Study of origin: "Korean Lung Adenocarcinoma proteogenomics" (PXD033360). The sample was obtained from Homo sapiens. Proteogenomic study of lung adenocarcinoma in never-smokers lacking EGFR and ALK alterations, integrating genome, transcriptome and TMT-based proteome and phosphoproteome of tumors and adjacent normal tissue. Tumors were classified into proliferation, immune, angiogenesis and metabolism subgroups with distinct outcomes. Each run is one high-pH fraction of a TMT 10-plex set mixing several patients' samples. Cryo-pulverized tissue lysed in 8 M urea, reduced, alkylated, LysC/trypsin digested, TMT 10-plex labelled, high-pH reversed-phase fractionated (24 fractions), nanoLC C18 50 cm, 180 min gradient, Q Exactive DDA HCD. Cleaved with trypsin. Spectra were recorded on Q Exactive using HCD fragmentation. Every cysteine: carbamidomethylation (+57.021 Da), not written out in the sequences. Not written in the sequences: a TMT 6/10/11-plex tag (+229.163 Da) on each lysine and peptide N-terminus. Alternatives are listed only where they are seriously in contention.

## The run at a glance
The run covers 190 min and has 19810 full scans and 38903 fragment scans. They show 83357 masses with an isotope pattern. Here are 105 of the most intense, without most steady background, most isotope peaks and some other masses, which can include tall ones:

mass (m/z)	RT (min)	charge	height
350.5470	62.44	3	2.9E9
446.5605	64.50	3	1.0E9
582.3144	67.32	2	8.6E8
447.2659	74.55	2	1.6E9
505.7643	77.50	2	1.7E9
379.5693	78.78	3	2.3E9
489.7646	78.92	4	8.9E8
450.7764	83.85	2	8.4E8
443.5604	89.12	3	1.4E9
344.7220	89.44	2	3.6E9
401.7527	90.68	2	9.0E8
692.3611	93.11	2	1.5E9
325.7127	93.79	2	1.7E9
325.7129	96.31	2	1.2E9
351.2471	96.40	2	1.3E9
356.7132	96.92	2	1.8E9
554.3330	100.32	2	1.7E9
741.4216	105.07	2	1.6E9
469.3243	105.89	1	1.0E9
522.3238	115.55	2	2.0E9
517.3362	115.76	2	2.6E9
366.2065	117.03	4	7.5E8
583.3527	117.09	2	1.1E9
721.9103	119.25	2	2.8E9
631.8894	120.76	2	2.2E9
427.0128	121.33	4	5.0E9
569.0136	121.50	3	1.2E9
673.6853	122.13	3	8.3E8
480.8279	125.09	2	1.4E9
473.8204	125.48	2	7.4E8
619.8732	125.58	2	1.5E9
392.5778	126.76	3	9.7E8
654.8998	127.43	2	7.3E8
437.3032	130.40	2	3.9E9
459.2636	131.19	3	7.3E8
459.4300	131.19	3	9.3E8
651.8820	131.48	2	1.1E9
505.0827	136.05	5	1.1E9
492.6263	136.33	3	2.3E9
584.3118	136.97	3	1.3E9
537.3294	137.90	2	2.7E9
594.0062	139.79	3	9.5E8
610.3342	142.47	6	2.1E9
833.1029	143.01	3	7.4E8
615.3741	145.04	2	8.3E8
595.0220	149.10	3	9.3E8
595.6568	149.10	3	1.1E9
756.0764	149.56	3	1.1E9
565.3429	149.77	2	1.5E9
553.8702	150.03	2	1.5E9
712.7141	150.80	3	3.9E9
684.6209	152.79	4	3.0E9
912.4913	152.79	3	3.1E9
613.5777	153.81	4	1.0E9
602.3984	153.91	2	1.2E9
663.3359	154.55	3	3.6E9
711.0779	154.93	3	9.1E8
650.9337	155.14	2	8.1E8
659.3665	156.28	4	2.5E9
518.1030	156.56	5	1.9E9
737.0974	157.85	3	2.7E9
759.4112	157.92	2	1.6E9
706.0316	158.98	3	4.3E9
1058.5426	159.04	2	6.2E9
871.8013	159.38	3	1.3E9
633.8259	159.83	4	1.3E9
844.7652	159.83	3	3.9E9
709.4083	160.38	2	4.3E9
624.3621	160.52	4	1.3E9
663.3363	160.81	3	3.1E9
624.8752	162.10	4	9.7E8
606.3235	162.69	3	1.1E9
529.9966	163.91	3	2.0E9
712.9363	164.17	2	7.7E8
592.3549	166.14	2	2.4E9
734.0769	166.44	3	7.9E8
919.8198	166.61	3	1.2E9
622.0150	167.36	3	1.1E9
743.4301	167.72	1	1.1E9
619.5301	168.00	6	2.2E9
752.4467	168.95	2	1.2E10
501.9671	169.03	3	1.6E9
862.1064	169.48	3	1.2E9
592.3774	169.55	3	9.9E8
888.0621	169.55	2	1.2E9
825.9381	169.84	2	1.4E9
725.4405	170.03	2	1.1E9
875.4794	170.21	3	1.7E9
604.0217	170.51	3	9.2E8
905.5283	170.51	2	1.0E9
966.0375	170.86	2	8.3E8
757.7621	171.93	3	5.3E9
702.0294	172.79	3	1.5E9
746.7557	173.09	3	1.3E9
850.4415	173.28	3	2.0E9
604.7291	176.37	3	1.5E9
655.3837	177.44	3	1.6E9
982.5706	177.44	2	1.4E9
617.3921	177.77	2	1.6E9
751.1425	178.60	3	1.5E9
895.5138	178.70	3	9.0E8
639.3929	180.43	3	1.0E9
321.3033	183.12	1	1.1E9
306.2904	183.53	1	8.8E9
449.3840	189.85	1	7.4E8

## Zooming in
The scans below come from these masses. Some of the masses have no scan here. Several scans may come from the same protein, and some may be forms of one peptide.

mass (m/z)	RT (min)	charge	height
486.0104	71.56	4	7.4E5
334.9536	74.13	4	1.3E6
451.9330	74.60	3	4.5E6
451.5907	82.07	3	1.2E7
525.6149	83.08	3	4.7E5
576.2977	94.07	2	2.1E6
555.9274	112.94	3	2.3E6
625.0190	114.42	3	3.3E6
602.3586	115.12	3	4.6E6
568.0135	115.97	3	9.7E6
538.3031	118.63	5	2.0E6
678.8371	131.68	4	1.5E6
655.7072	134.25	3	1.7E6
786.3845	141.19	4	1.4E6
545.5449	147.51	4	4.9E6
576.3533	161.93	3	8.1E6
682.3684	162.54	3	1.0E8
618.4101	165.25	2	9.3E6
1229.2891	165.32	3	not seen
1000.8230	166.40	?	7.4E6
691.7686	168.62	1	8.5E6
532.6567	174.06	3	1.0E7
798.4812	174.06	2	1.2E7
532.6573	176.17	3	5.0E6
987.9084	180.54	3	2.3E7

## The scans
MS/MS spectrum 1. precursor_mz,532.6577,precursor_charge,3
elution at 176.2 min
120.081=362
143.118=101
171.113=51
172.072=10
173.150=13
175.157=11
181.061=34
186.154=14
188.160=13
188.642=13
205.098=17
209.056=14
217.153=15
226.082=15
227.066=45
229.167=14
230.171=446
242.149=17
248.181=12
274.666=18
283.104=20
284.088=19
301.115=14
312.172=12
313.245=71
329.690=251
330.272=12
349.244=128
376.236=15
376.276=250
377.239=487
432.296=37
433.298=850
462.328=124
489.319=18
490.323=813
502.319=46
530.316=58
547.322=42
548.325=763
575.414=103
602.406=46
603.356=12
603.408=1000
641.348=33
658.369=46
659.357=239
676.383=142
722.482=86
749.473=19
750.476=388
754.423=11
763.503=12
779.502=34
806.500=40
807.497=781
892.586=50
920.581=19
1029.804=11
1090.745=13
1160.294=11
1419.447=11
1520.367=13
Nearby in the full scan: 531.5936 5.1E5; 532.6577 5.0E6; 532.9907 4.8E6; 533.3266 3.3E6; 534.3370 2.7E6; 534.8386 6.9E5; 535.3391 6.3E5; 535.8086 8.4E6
Top hit: FLLFGIQDGK
Confidence: 99%
Interpreted peaks:
m/z 120.081: Imm-F
m/z 143.118: int(GI-CO)
m/z 171.113: int(GI)
m/z 188.642: y1^2
m/z 205.098: int(FG)
m/z 217.153: y2^2
m/z 230.171: whole tag
m/z 242.149: int(IQ)
m/z 274.666: y3^2
m/z 301.115: int(QDG)
m/z 329.690: y4-H2O^2
m/z 349.244: a1
m/z 376.276: y1
m/z 377.239: b1
m/z 433.298: y2
m/z 462.328: a2
m/z 490.323: b2
m/z 530.316: y3-H2O
m/z 548.325: y3
m/z 575.414: a3
m/z 603.408: b3
m/z 658.369: y4-H2O
m/z 659.357: y4-NH3
m/z 676.383: y4
m/z 722.482: a4
m/z 750.476: b4
m/z 779.502: a5
m/z 807.497: b5
m/z 892.586: a6
m/z 920.581: b6

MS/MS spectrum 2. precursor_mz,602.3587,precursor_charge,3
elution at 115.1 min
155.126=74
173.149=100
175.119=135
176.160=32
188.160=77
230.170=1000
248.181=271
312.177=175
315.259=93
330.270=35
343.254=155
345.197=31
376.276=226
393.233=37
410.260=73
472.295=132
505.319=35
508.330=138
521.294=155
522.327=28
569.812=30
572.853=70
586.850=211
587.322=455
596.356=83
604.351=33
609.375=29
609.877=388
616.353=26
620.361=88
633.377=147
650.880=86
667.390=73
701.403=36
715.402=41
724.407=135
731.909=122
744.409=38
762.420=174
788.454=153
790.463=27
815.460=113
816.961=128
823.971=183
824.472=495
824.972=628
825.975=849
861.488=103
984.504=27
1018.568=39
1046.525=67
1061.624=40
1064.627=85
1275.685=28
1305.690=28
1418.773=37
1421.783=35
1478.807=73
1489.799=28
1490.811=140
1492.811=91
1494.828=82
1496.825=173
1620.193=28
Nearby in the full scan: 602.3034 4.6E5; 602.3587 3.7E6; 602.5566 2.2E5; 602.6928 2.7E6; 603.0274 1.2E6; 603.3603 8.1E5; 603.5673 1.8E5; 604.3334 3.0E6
Top hit: LEDKVEQEK
Confidence: 99%
Interpreted peaks:
m/z 230.170: whole tag
m/z 315.259: a1
m/z 343.254: b1
m/z 376.276: y1
m/z 472.295: b2
m/z 505.319: y2
m/z 522.327: b5^2
m/z 586.850: b6^2
m/z 587.322: b3
m/z 596.356: parent-H2O^3
m/z 609.877: y6^2
m/z 616.353: y3-NH3
m/z 633.377: y3
m/z 650.880: b7^2
m/z 667.390: y7^2
m/z 701.403: int(EDKV)
m/z 715.402: b8^2
m/z 731.909: y8^2
m/z 744.409: y4-H2O
m/z 762.420: y4
m/z 861.488: y5

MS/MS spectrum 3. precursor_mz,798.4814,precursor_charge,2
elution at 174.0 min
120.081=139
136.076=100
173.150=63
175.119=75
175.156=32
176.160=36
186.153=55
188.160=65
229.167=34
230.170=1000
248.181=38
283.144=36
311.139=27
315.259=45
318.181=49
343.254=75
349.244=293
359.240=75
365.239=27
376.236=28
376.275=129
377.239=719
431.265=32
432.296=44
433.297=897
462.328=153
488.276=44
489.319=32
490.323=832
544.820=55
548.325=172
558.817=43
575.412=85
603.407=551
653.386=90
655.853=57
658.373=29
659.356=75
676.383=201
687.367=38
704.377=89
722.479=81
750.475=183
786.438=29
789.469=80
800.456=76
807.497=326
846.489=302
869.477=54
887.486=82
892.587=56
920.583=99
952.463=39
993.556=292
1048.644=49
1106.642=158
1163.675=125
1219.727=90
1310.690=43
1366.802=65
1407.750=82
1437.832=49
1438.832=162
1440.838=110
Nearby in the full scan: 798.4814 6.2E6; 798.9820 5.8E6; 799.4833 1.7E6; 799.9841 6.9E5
The same neutral mass as scan 1, at another charge, but 2 min earlier. Shared peaks include that scan's b3, b4, b5, b6, y1, y2, y3 and y4.
Top hit: FLLFGIQDGK
Confidence: 99%
Interpreted peaks:
m/z 120.081: Imm-F
m/z 230.170: whole tag
m/z 318.181: int(LFG)
m/z 349.244: a1
m/z 376.275: y1
m/z 377.239: b1
m/z 431.265: int(LLFG)
m/z 433.297: y2
m/z 462.328: a2
m/z 488.276: y7-H2O^2
m/z 490.323: b2
m/z 544.820: y8-H2O^2
m/z 548.325: y3
m/z 575.412: a3
m/z 603.407: b3
m/z 658.373: y4-H2O
m/z 659.356: y4-NH3
m/z 676.383: y4
m/z 722.479: a4
m/z 750.475: b4
m/z 789.469: y5
m/z 807.497: b5
m/z 846.489: y6
m/z 892.587: a6
m/z 920.583: b6
m/z 993.556: y7
m/z 1048.644: b7
m/z 1106.642: y8
m/z 1163.675: b8
m/z 1219.727: y9

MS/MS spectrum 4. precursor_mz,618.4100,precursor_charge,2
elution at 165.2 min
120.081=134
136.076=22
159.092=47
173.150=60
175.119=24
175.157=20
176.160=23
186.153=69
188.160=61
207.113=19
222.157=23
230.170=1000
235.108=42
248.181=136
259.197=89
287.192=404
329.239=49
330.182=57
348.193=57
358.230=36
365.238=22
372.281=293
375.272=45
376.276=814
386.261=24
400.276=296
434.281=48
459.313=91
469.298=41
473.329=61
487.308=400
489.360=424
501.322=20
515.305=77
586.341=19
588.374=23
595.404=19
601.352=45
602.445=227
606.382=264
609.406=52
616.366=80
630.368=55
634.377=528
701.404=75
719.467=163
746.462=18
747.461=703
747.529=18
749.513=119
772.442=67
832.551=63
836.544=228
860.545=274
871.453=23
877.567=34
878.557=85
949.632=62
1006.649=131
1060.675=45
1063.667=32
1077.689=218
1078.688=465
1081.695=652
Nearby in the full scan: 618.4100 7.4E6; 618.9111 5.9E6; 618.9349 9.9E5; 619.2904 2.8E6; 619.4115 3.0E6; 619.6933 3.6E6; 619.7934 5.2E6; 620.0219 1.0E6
Top hit: GISFIIK
Confidence: 65%
Other possibilities: GLSFLLK [35%]
The I/L forms fit the peaks equally well.
Interpreted peaks, taking the likeliest candidate:
m/z 120.081: Imm-F
m/z 207.113: int(SF-CO)
m/z 230.170: whole tag
m/z 235.108: int(SF)
m/z 259.197: a1
m/z 287.192: b1
m/z 330.182: int(ISF-H2O)
m/z 348.193: int(ISF)
m/z 372.281: a2
m/z 376.276: y1
m/z 400.276: b2
m/z 459.313: a3
m/z 469.298: b3-H2O
m/z 487.308: b3
m/z 489.360: y2
m/z 602.445: y3
m/z 606.382: a4
m/z 609.406: parent-H2O^2
m/z 616.366: b4-H2O
m/z 634.377: b4
m/z 719.467: a5
m/z 747.461: b5
m/z 749.513: y4
m/z 832.551: a6
m/z 836.544: y5
m/z 860.545: b6
m/z 949.632: y6

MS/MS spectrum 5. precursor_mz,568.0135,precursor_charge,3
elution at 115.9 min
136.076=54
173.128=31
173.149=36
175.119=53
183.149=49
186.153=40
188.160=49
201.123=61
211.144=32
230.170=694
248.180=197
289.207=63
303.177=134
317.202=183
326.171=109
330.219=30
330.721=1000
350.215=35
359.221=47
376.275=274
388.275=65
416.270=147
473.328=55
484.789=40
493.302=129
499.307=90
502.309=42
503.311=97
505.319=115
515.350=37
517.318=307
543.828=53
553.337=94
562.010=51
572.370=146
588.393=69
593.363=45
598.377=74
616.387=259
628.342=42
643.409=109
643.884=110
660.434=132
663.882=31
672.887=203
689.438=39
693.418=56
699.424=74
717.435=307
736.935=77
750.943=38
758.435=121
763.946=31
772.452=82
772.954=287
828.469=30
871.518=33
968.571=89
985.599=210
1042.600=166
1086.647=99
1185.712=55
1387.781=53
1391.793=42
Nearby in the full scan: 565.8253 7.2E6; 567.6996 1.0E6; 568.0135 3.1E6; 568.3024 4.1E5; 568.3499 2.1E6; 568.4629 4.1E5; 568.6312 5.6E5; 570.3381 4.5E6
Top hit: SVTVTPLDAGRK
Confidence: 99%
Interpreted peaks:
m/z 173.128: int(VT-CO)
m/z 183.149: int(PL-CO)
m/z 201.123: int(VT)
m/z 211.144: int(PL)
m/z 230.170: whole tag
m/z 289.207: a1
m/z 317.202: b1
m/z 326.171: int(PLD)
m/z 330.721: y4^2
m/z 376.275: y1
m/z 388.275: a2
m/z 416.270: b2
m/z 484.789: y7-NH3^2
m/z 493.302: y7^2
m/z 499.307: b3-H2O
m/z 515.350: y2-NH3
m/z 517.318: b3
m/z 543.828: y8^2
m/z 562.010: parent-H2O^3
m/z 572.370: y3-NH3
m/z 588.393: a4
m/z 593.363: y9^2
m/z 598.377: b4-H2O
m/z 616.387: b4
m/z 643.409: y4-NH3
m/z 643.884: y10^2
m/z 660.434: y4
m/z 663.882: b11^2
m/z 689.438: a5
m/z 693.418: y11^2
m/z 699.424: b5-H2O
m/z 717.435: b5
m/z 758.435: y5-NH3
m/z 871.518: y6-NH3
m/z 968.571: y7-NH3
m/z 985.599: y7
m/z 1042.600: b8
m/z 1086.647: y8
m/z 1185.712: y9

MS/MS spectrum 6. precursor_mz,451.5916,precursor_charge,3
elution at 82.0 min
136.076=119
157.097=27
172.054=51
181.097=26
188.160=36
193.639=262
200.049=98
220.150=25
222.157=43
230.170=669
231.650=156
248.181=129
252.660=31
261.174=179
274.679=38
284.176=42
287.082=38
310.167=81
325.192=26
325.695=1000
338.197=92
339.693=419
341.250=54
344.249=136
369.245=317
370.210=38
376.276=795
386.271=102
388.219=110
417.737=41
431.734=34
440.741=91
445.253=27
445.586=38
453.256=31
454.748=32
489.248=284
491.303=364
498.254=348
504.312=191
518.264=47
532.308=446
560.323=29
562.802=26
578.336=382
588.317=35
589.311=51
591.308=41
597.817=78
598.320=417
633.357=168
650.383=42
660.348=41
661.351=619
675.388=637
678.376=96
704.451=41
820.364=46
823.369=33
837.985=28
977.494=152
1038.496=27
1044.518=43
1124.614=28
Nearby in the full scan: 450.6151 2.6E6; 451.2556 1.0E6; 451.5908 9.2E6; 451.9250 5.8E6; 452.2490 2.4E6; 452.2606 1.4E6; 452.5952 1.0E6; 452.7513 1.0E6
Top hit: RYEPSDK
Confidence: 99%
Interpreted peaks:
m/z 136.076: Imm-Y
m/z 193.639: b1^2
m/z 230.170: whole tag
m/z 338.197: y4^2
m/z 339.693: b3^2
m/z 376.276: y1
m/z 386.271: b1
m/z 388.219: b4^2
m/z 431.734: b5^2
m/z 445.586: parent-H2O^3
m/z 489.248: b6^2
m/z 491.303: y2
m/z 532.308: b2-NH3
m/z 560.323: y3-H2O
m/z 578.336: y3
m/z 650.383: a3
m/z 661.351: b3-NH3
m/z 675.388: y4
m/z 678.376: b3
m/z 977.494: b6

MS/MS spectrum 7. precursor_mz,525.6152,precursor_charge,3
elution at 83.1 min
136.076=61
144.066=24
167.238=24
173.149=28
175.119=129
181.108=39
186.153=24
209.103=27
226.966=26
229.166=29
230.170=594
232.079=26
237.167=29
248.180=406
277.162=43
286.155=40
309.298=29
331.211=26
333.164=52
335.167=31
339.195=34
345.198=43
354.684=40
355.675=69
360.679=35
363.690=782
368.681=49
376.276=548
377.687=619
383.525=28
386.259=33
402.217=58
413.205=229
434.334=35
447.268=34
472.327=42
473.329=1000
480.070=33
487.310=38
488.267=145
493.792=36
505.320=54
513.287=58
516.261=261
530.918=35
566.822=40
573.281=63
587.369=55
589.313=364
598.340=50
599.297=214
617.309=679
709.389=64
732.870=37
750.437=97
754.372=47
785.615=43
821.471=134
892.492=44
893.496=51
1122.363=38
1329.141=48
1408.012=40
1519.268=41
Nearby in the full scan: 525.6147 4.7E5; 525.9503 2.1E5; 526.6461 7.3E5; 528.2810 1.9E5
Top hit: DGNTHAYNPK
Confidence: 99%
Interpreted peaks:
m/z 136.076: Imm-Y
m/z 181.108: int(HA-CO)
m/z 209.103: int(HA)
m/z 230.170: whole tag
m/z 237.167: y2^2
m/z 345.198: b1
m/z 368.681: b5-H2O^2
m/z 376.276: y1
m/z 377.687: b5^2
m/z 402.217: b2
m/z 413.205: b6^2
m/z 473.329: y2
m/z 488.267: a3
m/z 516.261: b3
m/z 587.369: y3
m/z 589.313: a4
m/z 599.297: b4-H2O
m/z 617.309: b4
m/z 750.437: y4
m/z 754.372: b5
m/z 821.471: y5

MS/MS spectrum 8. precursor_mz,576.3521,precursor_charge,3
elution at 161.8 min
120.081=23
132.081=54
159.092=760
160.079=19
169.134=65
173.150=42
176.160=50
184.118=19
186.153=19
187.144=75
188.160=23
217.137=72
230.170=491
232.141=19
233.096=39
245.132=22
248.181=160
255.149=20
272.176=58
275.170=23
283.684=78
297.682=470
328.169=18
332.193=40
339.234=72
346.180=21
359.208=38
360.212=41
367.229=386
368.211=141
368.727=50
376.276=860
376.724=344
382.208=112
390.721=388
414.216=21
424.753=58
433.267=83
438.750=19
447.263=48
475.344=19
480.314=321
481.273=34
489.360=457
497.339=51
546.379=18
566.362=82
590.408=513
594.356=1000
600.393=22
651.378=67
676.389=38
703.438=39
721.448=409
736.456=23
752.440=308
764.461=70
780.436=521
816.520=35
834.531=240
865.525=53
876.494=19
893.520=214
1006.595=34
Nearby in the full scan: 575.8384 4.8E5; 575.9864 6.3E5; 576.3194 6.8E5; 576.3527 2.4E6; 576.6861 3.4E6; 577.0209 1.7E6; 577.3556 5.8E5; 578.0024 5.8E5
Top hit: HLNWIIMTIK
Confidence: 99%
Interpreted peaks:
m/z 159.092: Imm-W
m/z 184.118: b1^2
m/z 217.137: int(IM-CO)
m/z 230.170: whole tag
m/z 233.096: int(MT)
m/z 245.132: int(IM)
m/z 297.682: b3^2
m/z 328.169: int(IMT-H2O)
m/z 339.234: a1
m/z 346.180: int(IMT)
m/z 367.229: b1
m/z 376.276: y1
m/z 382.208: b4-NH3^2
m/z 390.721: b4^2
m/z 414.216: int(LNW)
m/z 438.750: b5-NH3^2
m/z 447.263: b5^2
m/z 480.314: b2
m/z 489.360: y2
m/z 566.362: a3
m/z 590.408: y3
m/z 594.356: b3
m/z 676.389: b9^2
m/z 703.438: y4-H2O
m/z 721.448: y4
m/z 752.440: a4
m/z 780.436: b4
m/z 816.520: y5-H2O
m/z 834.531: y5
m/z 865.525: a5
m/z 876.494: b5-NH3
m/z 893.520: b5
m/z 1006.595: b6

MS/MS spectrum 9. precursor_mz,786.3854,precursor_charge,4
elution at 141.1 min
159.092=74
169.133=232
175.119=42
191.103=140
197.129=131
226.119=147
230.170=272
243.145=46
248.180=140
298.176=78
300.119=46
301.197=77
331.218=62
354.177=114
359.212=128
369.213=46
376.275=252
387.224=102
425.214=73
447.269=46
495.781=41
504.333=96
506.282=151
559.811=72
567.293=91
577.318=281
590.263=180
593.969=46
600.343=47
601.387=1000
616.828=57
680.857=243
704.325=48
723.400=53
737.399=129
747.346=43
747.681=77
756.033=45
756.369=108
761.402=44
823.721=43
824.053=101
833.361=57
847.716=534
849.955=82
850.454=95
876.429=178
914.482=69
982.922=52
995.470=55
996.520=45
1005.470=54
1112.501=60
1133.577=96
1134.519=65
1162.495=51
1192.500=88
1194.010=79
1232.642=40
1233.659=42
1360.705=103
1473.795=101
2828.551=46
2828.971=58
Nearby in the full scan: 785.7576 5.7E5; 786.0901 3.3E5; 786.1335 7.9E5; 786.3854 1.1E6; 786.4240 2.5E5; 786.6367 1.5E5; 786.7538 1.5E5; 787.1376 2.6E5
Top hit: EFAPSDEELDSYRRGEEWDPQK as its M+1 isotope
Confidence: 99%
Interpreted peaks:
m/z 159.092: Imm-W
m/z 226.119: int(PQ)
m/z 230.170: whole tag
m/z 300.119: int(PSD)
m/z 301.197: y3^2
m/z 331.218: a1
m/z 359.212: b1
m/z 376.275: y1
m/z 504.333: y2
m/z 506.282: b2
m/z 577.318: b3
m/z 593.969: y12^3
m/z 601.387: y3
m/z 747.346: b17^3
m/z 747.681: b17^3+i
m/z 756.033: y16^3
m/z 756.369: y16^3+i
m/z 761.402: b5
m/z 847.716: b19^3
m/z 876.429: b6
m/z 1005.470: b7
m/z 1134.519: b8

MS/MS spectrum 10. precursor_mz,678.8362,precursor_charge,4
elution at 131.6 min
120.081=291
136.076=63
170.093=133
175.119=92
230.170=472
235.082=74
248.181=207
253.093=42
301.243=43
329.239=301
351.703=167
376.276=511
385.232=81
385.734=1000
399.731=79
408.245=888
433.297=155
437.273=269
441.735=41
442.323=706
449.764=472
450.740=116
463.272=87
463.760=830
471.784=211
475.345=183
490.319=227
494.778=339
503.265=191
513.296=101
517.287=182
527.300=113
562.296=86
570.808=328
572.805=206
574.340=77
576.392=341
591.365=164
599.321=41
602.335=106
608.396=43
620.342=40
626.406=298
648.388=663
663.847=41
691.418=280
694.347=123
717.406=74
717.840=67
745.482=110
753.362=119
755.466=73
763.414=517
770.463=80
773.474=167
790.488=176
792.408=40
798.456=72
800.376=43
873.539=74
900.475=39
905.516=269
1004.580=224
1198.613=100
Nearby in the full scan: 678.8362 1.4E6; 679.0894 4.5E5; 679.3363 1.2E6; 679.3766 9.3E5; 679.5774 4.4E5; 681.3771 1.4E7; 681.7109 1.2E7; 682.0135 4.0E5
Top hit: VIPSFM[Oxidation]CQAGDFTNHNGTGGK
Confidence: 90%
Interpreted peaks:
m/z 120.081: Imm-F
m/z 230.170: whole tag
m/z 301.243: a1
m/z 329.239: b1
m/z 376.276: y1
m/z 433.297: y2
m/z 441.735: y7-NH3^2
m/z 442.323: b2
m/z 490.319: y3
m/z 574.340: y4-NH3
m/z 591.365: y4
m/z 608.396: b4-H2O
m/z 626.406: b4
m/z 648.388: y5
m/z 745.482: a5
m/z 755.466: b5-H2O
m/z 773.474: b5

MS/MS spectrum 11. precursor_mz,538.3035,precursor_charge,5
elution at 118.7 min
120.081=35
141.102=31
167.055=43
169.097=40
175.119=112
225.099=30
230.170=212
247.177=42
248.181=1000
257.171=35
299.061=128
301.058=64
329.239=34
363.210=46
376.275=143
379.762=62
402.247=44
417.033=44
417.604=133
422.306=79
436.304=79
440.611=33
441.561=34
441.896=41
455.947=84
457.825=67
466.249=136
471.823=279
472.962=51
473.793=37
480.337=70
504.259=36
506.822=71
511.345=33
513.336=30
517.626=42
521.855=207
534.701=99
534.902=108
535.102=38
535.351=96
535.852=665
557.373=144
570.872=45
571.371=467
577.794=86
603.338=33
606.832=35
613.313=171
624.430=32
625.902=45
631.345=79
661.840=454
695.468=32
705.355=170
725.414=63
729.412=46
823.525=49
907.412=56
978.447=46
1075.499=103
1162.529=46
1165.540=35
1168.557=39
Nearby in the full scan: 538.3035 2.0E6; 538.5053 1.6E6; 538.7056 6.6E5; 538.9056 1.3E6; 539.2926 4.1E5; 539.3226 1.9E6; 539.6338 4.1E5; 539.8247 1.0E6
Top hit: AVRVPGHEEGVTISGLEPDHK as its M+2 isotope
Confidence: 55%
Interpreted peaks:
m/z 230.170: whole tag
m/z 257.171: y2^2
m/z 363.210: y4^2
m/z 376.275: y1
m/z 473.793: b7^2
m/z 513.336: y2
m/z 631.345: b10^2
m/z 725.414: y4

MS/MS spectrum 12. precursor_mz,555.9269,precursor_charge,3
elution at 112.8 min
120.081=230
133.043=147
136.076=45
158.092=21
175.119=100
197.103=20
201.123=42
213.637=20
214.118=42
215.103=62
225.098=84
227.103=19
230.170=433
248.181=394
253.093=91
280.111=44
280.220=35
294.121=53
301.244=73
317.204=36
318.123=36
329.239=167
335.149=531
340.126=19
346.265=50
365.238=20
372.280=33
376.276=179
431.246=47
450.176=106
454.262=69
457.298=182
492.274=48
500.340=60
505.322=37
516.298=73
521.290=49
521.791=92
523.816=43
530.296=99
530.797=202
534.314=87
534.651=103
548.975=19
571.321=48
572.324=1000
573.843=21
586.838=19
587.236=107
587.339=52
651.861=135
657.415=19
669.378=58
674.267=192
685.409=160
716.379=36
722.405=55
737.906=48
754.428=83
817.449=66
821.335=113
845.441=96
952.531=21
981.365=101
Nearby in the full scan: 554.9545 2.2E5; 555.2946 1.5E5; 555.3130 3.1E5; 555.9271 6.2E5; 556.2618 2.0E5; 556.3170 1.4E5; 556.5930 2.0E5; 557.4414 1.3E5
Top hit: VQDICFSHDCR
Confidence: 99%
Interpreted peaks:
m/z 120.081: Imm-F
m/z 133.043: Imm-C(cam)
m/z 158.092: y1-NH3
m/z 175.119: y1
m/z 197.103: int(SH-CO)
m/z 225.098: int(SH)
m/z 230.170: whole tag
m/z 253.093: int(HD)
m/z 294.121: y4^2
m/z 301.244: a1
m/z 318.123: y2-NH3
m/z 329.239: b1
m/z 335.149: y2
m/z 340.126: int(SHD)
m/z 450.176: y3
m/z 457.298: b2
m/z 572.324: b3
m/z 587.236: y4
m/z 657.415: a4
m/z 674.267: y5
m/z 685.409: b4
m/z 817.449: a5
m/z 821.335: y6
m/z 845.441: b5
m/z 981.365: y7

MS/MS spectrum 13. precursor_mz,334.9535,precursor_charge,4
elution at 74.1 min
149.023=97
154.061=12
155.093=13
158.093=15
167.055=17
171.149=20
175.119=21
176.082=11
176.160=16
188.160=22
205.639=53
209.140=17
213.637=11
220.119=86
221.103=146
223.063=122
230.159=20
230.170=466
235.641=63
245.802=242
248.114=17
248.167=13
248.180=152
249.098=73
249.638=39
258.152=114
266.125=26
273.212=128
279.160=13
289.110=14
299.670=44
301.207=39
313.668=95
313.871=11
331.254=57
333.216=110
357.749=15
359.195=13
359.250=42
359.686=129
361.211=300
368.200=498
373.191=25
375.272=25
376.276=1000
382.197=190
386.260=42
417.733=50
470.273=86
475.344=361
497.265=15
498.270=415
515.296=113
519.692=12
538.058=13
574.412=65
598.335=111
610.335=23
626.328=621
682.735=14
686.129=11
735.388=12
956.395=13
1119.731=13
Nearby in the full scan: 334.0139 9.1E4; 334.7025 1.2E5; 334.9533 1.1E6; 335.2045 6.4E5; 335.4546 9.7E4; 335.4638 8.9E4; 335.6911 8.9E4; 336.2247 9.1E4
Top hit: MHQHVVK
Confidence: 99%
Interpreted peaks:
m/z 230.170: whole tag
m/z 249.638: b2^2
m/z 266.125: int(HQ)
m/z 313.668: b3^2
m/z 333.216: a1
m/z 359.250: y1-NH3
m/z 361.211: b1
m/z 373.191: b4-H2O^2
m/z 376.276: y1
m/z 382.197: b4^2
m/z 470.273: a2
m/z 475.344: y2
m/z 498.270: b2
m/z 574.412: y3
m/z 598.335: a3
m/z 626.328: b3

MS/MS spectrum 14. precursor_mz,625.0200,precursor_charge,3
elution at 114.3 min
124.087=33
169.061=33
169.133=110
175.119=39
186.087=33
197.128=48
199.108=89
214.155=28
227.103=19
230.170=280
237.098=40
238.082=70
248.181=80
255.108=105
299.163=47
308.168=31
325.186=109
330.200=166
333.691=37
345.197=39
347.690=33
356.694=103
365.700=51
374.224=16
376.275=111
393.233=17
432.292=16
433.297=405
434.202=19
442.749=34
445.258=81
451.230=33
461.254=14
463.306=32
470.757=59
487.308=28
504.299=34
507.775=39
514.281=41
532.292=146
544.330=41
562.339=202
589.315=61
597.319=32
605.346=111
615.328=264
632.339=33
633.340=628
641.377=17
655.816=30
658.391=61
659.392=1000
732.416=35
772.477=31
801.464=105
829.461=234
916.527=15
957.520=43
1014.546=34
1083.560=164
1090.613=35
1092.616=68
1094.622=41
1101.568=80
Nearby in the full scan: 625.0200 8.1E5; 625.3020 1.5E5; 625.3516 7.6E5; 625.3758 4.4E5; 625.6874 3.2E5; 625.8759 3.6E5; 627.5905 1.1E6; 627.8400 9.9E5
Top hit: GSASTPVQGSIPEGK
Confidence: 99%
Interpreted peaks:
m/z 169.133: int(PV-CO)
m/z 186.087: int(QG)
m/z 197.128: int(PV)
m/z 199.108: int(TP)
m/z 227.103: int(PE)
m/z 230.170: whole tag
m/z 325.186: int(PVQ)
m/z 330.200: y4^2
m/z 374.224: b2
m/z 376.275: y1
m/z 433.297: y2
m/z 445.258: b3
m/z 504.299: a4
m/z 514.281: b4-H2O
m/z 532.292: b4
m/z 544.330: y3-H2O
m/z 562.339: y3
m/z 605.346: a5
m/z 615.328: b5-H2O
m/z 633.340: b5
m/z 641.377: y4-H2O
m/z 659.392: y4
m/z 772.477: y5
m/z 801.464: a7
m/z 829.461: b7
m/z 916.527: y7
m/z 957.520: b8
m/z 1014.546: b9
m/z 1083.560: b10-H2O
m/z 1101.568: b10

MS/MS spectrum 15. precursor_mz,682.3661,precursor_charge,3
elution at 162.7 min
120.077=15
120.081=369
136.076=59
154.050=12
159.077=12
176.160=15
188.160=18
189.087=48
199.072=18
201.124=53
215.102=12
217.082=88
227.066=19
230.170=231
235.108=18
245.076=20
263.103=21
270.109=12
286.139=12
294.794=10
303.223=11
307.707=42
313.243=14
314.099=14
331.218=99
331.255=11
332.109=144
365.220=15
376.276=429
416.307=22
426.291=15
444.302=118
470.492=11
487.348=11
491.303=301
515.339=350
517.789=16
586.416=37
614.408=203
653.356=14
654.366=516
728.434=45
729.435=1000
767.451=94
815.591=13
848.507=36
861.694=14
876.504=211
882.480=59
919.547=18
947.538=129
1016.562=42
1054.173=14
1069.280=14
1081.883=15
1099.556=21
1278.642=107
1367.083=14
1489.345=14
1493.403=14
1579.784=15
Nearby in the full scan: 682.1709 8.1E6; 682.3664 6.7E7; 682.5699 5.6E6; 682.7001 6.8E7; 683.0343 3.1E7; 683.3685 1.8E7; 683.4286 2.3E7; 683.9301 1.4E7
Top hit: TIAVDFASEDIYDK
Confidence: 99%
Interpreted peaks:
m/z 120.081: Imm-F
m/z 136.076: Imm-Y
m/z 159.077: int(AS)
m/z 189.087: int(SE-CO)
m/z 199.072: int(SE-H2O)
m/z 215.102: int(VD)
m/z 217.082: int(SE)
m/z 227.066: int(ED-H2O)
m/z 230.170: whole tag
m/z 235.108: int(DF-CO)
m/z 245.076: int(ED)
m/z 263.103: int(DF)
m/z 286.139: int(AVD)
m/z 303.223: a1
m/z 314.099: int(SED-H2O)
m/z 331.218: b1
m/z 332.109: int(SED)
m/z 376.276: y1
m/z 416.307: a2
m/z 426.291: b2-H2O
m/z 444.302: b2
m/z 487.348: a3
m/z 491.303: y2
m/z 515.339: b3
m/z 586.416: a4
m/z 614.408: b4
m/z 654.366: y3
m/z 729.435: b5
m/z 767.451: y4
m/z 848.507: a6
m/z 876.504: b6
m/z 882.480: y5
m/z 919.547: a7
m/z 947.538: b7
m/z 1016.562: b8-H2O
m/z 1278.642: b10

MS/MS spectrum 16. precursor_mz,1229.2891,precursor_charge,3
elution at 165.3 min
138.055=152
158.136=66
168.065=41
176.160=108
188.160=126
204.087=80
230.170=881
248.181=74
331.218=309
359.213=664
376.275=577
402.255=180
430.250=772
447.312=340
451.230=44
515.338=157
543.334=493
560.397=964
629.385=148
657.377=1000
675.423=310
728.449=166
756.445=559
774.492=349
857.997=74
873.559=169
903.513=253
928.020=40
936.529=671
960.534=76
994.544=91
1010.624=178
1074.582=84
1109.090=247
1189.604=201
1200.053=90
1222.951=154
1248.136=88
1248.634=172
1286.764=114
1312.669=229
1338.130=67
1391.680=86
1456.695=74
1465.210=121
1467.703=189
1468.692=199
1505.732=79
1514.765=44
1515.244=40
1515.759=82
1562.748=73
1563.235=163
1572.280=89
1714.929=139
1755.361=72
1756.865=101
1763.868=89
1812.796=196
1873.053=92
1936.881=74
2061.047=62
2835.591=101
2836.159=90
Top hit: EALNVFGNDYDTEDGTGVRDYIHVVDLAK as its M+2 isotope
Confidence: 70%
Other possibilities: EALNVFGN[Deamidated]DYDTEDGTGVRDYIHVVDLAK as its M+1 isotope [30%]
Either deamidation, or the instrument picked a heavier isotope.
Interpreted peaks, taking the likeliest candidate:
m/z 230.170: whole tag
m/z 331.218: a1
m/z 359.213: b1
m/z 376.275: y1
m/z 402.255: a2
m/z 430.250: b2
m/z 447.312: y2
m/z 451.230: int(HVVD)
m/z 515.338: a3
m/z 543.334: b3
m/z 560.397: y3
m/z 629.385: a4
m/z 657.377: b4
m/z 675.423: y4
m/z 728.449: a5
m/z 756.445: b5
m/z 774.492: y5
m/z 873.559: y6
m/z 903.513: b6
m/z 928.020: y15-NH3^2
m/z 936.529: y15^2
m/z 960.534: b7
m/z 1010.624: y7
m/z 1074.582: b8
m/z 1109.090: y18^2
m/z 1189.604: b9
m/z 1222.951: parent-NH3^3
m/z 1248.136: y20^2
m/z 1248.634: y20^2+i
m/z 1286.764: y9
m/z 1467.703: b11
m/z 1505.732: y25-NH3^2
m/z 1562.748: b26^2
m/z 1812.796: b14

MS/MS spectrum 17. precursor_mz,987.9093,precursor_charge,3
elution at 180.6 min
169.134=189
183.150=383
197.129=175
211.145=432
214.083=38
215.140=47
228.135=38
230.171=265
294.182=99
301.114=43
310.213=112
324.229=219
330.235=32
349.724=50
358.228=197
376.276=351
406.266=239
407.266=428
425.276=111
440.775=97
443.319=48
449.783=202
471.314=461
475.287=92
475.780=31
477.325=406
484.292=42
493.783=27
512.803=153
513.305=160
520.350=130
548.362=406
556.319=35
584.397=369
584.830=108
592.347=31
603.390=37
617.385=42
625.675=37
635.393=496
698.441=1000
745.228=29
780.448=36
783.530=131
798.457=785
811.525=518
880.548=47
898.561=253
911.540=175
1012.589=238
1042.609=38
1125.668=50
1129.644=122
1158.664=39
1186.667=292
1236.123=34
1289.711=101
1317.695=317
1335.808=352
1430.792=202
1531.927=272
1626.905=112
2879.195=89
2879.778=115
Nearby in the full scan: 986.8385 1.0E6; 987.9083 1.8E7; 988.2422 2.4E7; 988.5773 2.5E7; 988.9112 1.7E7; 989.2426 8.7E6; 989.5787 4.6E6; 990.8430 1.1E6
Top hit: GAILNISSGSGMLPVPLLTIYSATK
Confidence: 99%
Interpreted peaks:
m/z 169.134: int(PV-CO)
m/z 183.150: int(LP-CO)
m/z 197.129: int(PV)
m/z 211.145: int(LP)
m/z 215.140: int(LT)
m/z 228.135: int(LN)
m/z 230.171: whole tag
m/z 294.182: int(PVP)
m/z 310.213: int(LPV)
m/z 324.229: int(PLL)
m/z 330.235: a2
m/z 358.228: b2
m/z 376.276: y1
m/z 407.266: int(LPVP)
m/z 425.276: int(PLLT)
m/z 443.319: a3
m/z 471.314: b3
m/z 477.325: y2
m/z 520.350: int(PVPLL)
m/z 548.362: y3
m/z 584.397: b4
m/z 617.385: y4-H2O
m/z 635.393: y4
m/z 698.441: b5
m/z 780.448: y5-H2O
m/z 783.530: a6
m/z 798.457: y5
m/z 811.525: b6
m/z 880.548: b7-H2O
m/z 898.561: b7
m/z 911.540: y6
m/z 1012.589: y7
m/z 1042.609: b9
m/z 1125.668: y8
m/z 1129.644: b10
m/z 1158.664: a11
m/z 1186.667: b11
m/z 1289.711: a12
m/z 1317.695: b12
m/z 1335.808: y10
m/z 1430.792: b13
m/z 1531.927: y12
m/z 1626.905: b15

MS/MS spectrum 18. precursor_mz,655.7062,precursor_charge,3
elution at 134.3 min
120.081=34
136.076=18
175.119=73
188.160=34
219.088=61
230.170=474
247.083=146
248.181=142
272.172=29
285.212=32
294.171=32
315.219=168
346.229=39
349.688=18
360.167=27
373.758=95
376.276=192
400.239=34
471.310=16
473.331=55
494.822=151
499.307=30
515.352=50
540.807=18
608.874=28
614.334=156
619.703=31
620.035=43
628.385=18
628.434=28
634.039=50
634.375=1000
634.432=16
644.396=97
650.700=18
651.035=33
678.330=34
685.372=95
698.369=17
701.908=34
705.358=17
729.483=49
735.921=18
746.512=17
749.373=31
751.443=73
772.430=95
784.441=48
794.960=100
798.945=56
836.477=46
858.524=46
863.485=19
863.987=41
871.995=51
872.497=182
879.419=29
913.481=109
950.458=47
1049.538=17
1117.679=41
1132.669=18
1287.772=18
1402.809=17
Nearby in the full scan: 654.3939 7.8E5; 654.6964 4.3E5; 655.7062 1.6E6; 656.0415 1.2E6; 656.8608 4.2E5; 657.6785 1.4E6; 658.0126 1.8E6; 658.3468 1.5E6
Top hit: M[Oxidation]SVDAVEIETLRK
Confidence: 99%
Interpreted peaks:
m/z 230.170: whole tag
m/z 373.758: y4^2
m/z 376.276: y1
m/z 400.239: b2-CH4SO
m/z 494.822: y6^2
m/z 499.307: b3-CH4SO
m/z 515.352: y2-NH3
m/z 608.874: y8^2
m/z 614.334: b4-CH4SO
m/z 628.434: y3-NH3
m/z 634.375: parent-CH4SO^3
m/z 644.396: y9^2
m/z 678.330: b4
m/z 685.372: b5-CH4SO
m/z 701.908: y10^2
m/z 729.483: y4-NH3
m/z 746.512: y4
m/z 749.373: b5
m/z 751.443: y11^2
m/z 784.441: b6-CH4SO
m/z 794.960: y12^2
m/z 858.524: y5-NH3
m/z 913.481: b7-CH4SO
m/z 1117.679: y7
m/z 1287.772: y9
m/z 1402.809: y10

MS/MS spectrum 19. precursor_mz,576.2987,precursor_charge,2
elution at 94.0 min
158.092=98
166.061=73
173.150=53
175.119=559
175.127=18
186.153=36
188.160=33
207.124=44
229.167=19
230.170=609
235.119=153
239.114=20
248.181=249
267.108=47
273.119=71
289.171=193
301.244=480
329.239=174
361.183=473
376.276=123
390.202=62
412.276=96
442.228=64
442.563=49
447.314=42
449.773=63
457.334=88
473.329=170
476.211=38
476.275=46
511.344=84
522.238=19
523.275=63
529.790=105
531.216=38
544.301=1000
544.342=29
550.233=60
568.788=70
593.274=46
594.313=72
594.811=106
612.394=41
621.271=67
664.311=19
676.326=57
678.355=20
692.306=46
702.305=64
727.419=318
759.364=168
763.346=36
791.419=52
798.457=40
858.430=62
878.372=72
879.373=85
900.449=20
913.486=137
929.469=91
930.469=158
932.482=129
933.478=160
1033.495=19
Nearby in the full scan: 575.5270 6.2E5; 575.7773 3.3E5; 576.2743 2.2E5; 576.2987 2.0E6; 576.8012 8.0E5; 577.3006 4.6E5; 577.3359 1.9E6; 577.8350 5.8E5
Top hit: VM[Oxidation]VTDADR
Confidence: 98%
Interpreted peaks:
m/z 158.092: y1-NH3
m/z 175.119: y1
m/z 230.170: whole tag
m/z 273.119: y2-NH3
m/z 301.244: a1
m/z 329.239: b1
m/z 361.183: y3
m/z 412.276: b2-CH4SO
m/z 476.211: y4
m/z 476.275: b2
m/z 511.344: b3-CH4SO
m/z 544.301: parent-CH4SO^2
m/z 612.394: b4-CH4SO
m/z 676.326: y6
m/z 727.419: b5-CH4SO
m/z 759.364: y7-CH4SO
m/z 791.419: b5
m/z 798.457: b6-CH4SO
m/z 913.486: b7-CH4SO

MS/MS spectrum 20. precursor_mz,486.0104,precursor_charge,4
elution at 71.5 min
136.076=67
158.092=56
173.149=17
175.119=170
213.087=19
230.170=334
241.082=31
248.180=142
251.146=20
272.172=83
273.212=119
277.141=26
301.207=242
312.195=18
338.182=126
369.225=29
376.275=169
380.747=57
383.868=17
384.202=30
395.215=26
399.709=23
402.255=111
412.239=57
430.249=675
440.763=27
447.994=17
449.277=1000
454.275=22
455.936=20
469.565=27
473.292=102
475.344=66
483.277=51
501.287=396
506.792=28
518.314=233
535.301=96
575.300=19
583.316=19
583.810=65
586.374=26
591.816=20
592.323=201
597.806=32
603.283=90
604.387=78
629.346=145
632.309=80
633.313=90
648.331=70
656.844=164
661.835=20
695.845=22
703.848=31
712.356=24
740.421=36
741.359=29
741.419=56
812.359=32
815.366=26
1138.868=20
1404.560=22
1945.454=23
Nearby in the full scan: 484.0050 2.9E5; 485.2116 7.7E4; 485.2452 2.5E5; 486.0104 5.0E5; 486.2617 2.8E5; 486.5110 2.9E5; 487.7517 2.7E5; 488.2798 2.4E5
Top hit: AEAQENGDHREVK
Confidence: 99%
Interpreted peaks:
m/z 230.170: whole tag
m/z 273.212: a1
m/z 301.207: b1
m/z 376.275: y1
m/z 380.747: y4^2
m/z 395.215: y8^3
m/z 402.255: a2
m/z 412.239: b2-H2O
m/z 430.249: b2
m/z 440.763: y5-NH3^2
m/z 449.277: y5^2
m/z 473.292: a3
m/z 475.344: y2
m/z 483.277: b3-H2O
m/z 501.287: b3
m/z 506.792: y6^2
m/z 535.301: y7^2
m/z 583.316: y8-H2O^2
m/z 583.810: y8-NH3^2
m/z 586.374: y3-H2O
m/z 592.323: y8^2
m/z 604.387: y3
m/z 629.346: b4
m/z 648.331: y9-NH3^2
m/z 656.844: y9^2
m/z 712.356: y10-NH3^2
m/z 741.359: b5-NH3

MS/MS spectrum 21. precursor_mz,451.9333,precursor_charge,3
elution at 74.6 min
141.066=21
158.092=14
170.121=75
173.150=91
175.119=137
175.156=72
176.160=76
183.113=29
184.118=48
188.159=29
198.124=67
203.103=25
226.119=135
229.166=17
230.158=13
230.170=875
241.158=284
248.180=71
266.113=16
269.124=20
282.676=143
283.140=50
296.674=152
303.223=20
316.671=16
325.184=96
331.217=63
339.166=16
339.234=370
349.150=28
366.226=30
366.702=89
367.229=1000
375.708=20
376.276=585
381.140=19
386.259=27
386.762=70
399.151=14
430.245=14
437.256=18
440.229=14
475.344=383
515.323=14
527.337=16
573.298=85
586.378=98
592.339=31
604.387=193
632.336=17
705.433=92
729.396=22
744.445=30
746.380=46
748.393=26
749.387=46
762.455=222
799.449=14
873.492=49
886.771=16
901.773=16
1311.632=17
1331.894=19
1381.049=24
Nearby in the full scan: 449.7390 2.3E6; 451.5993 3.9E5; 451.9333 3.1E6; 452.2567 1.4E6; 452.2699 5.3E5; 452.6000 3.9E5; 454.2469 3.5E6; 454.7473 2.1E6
Top hit: HPQGTEVK
Confidence: 99%
Interpreted peaks:
m/z 184.118: b1^2
m/z 198.124: int(PQ-CO)
m/z 226.119: int(PQ)
m/z 230.170: whole tag
m/z 283.140: int(PQG)
m/z 296.674: b3^2
m/z 316.671: b4-NH3^2
m/z 325.184: b4^2
m/z 339.234: a1
m/z 366.702: b5-H2O^2
m/z 367.229: b1
m/z 375.708: b5^2
m/z 376.276: y1
m/z 440.229: b6^2
m/z 475.344: y2
m/z 586.378: y3-H2O
m/z 592.339: b3
m/z 604.387: y3
m/z 632.336: b4-NH3
m/z 705.433: y4
m/z 744.445: y5-H2O
m/z 762.455: y5
m/z 873.492: y6-NH3

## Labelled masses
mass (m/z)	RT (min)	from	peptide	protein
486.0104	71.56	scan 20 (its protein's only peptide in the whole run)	AEAQENGDHREVK	FOXK2 (rests on one peptide)
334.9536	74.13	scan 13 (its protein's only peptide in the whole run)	MHQHVVK	PIP4P1 (rests on one peptide)
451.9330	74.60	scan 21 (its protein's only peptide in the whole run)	HPQGTEVK	ZBTB8OS (rests on one peptide)
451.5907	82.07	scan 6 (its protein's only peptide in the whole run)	RYEPSDK	ZC3H18 (rests on one peptide)
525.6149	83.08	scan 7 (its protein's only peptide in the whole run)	DGNTHAYNPK	MTUS1 (rests on one peptide)
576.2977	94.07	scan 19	VM[Oxidation]VTDADR	GTF2I
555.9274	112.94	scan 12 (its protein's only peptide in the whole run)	VQDICFSHDCR	BCAS3 (rests on one peptide)
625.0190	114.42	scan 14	GSASTPVQGSIPEGK	AGFG2
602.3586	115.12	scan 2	LEDKVEQEK	GIMAP4
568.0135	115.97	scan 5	SVTVTPLDAGRK	TNXB
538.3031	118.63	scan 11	AVRVPGHEEGVTISGLEPDHK as its M+2 isotope (uncertain)	TNXB, if the peptide is right
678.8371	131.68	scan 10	VIPSFM[Oxidation]CQAGDFTNHNGTGGK	PPIF
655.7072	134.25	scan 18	M[Oxidation]SVDAVEIETLRK	GTF2I
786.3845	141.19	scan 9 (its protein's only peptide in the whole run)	EFAPSDEELDSYRRGEEWDPQK as its M+1 isotope	SPAG7 (rests on one peptide)
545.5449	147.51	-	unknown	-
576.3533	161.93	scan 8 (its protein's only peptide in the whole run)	HLNWIIMTIK	GZMA (rests on one peptide)
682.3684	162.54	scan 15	TIAVDFASEDIYDK	HSD17B12
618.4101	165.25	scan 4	GISFIIK (I or L uncertain)	GTF2I (or a close relative)
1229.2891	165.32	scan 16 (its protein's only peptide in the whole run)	EALNVFGNDYDTEDGTGVRDYIHVVDLAK as its M+2 isotope (uncertain)	GALE (rests on one peptide)
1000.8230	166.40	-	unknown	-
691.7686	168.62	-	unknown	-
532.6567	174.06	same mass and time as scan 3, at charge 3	FLLFGIQDGK	TNXB
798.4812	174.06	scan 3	FLLFGIQDGK	TNXB
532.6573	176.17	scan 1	FLLFGIQDGK	TNXB
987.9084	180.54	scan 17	GAILNISSGSGMLPVPLLTIYSATK	HSD17B12

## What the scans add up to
- Scans 1, 3 and 5: 2 peptides of Tenascin-X (TNXB, P22105). These scans cover residues 1643-1652 and 1725-1736 of its 4244 residues. Scan 11 may belong here too.
- Scans 4, 18 and 19: 3 peptides of General transcription factor II-I (GTF2I, P78347). These scans cover residues 102-114, 179-185 and 199-206 of its 998 residues. 1 of the peptides could also come from a close relative.
- Scans 15 and 17: 2 peptides of Very-long-chain 3-oxoacyl-CoA reductase (HSD17B12, Q53GQ0). These scans cover residues 104-117 and 182-206 of its 312 residues.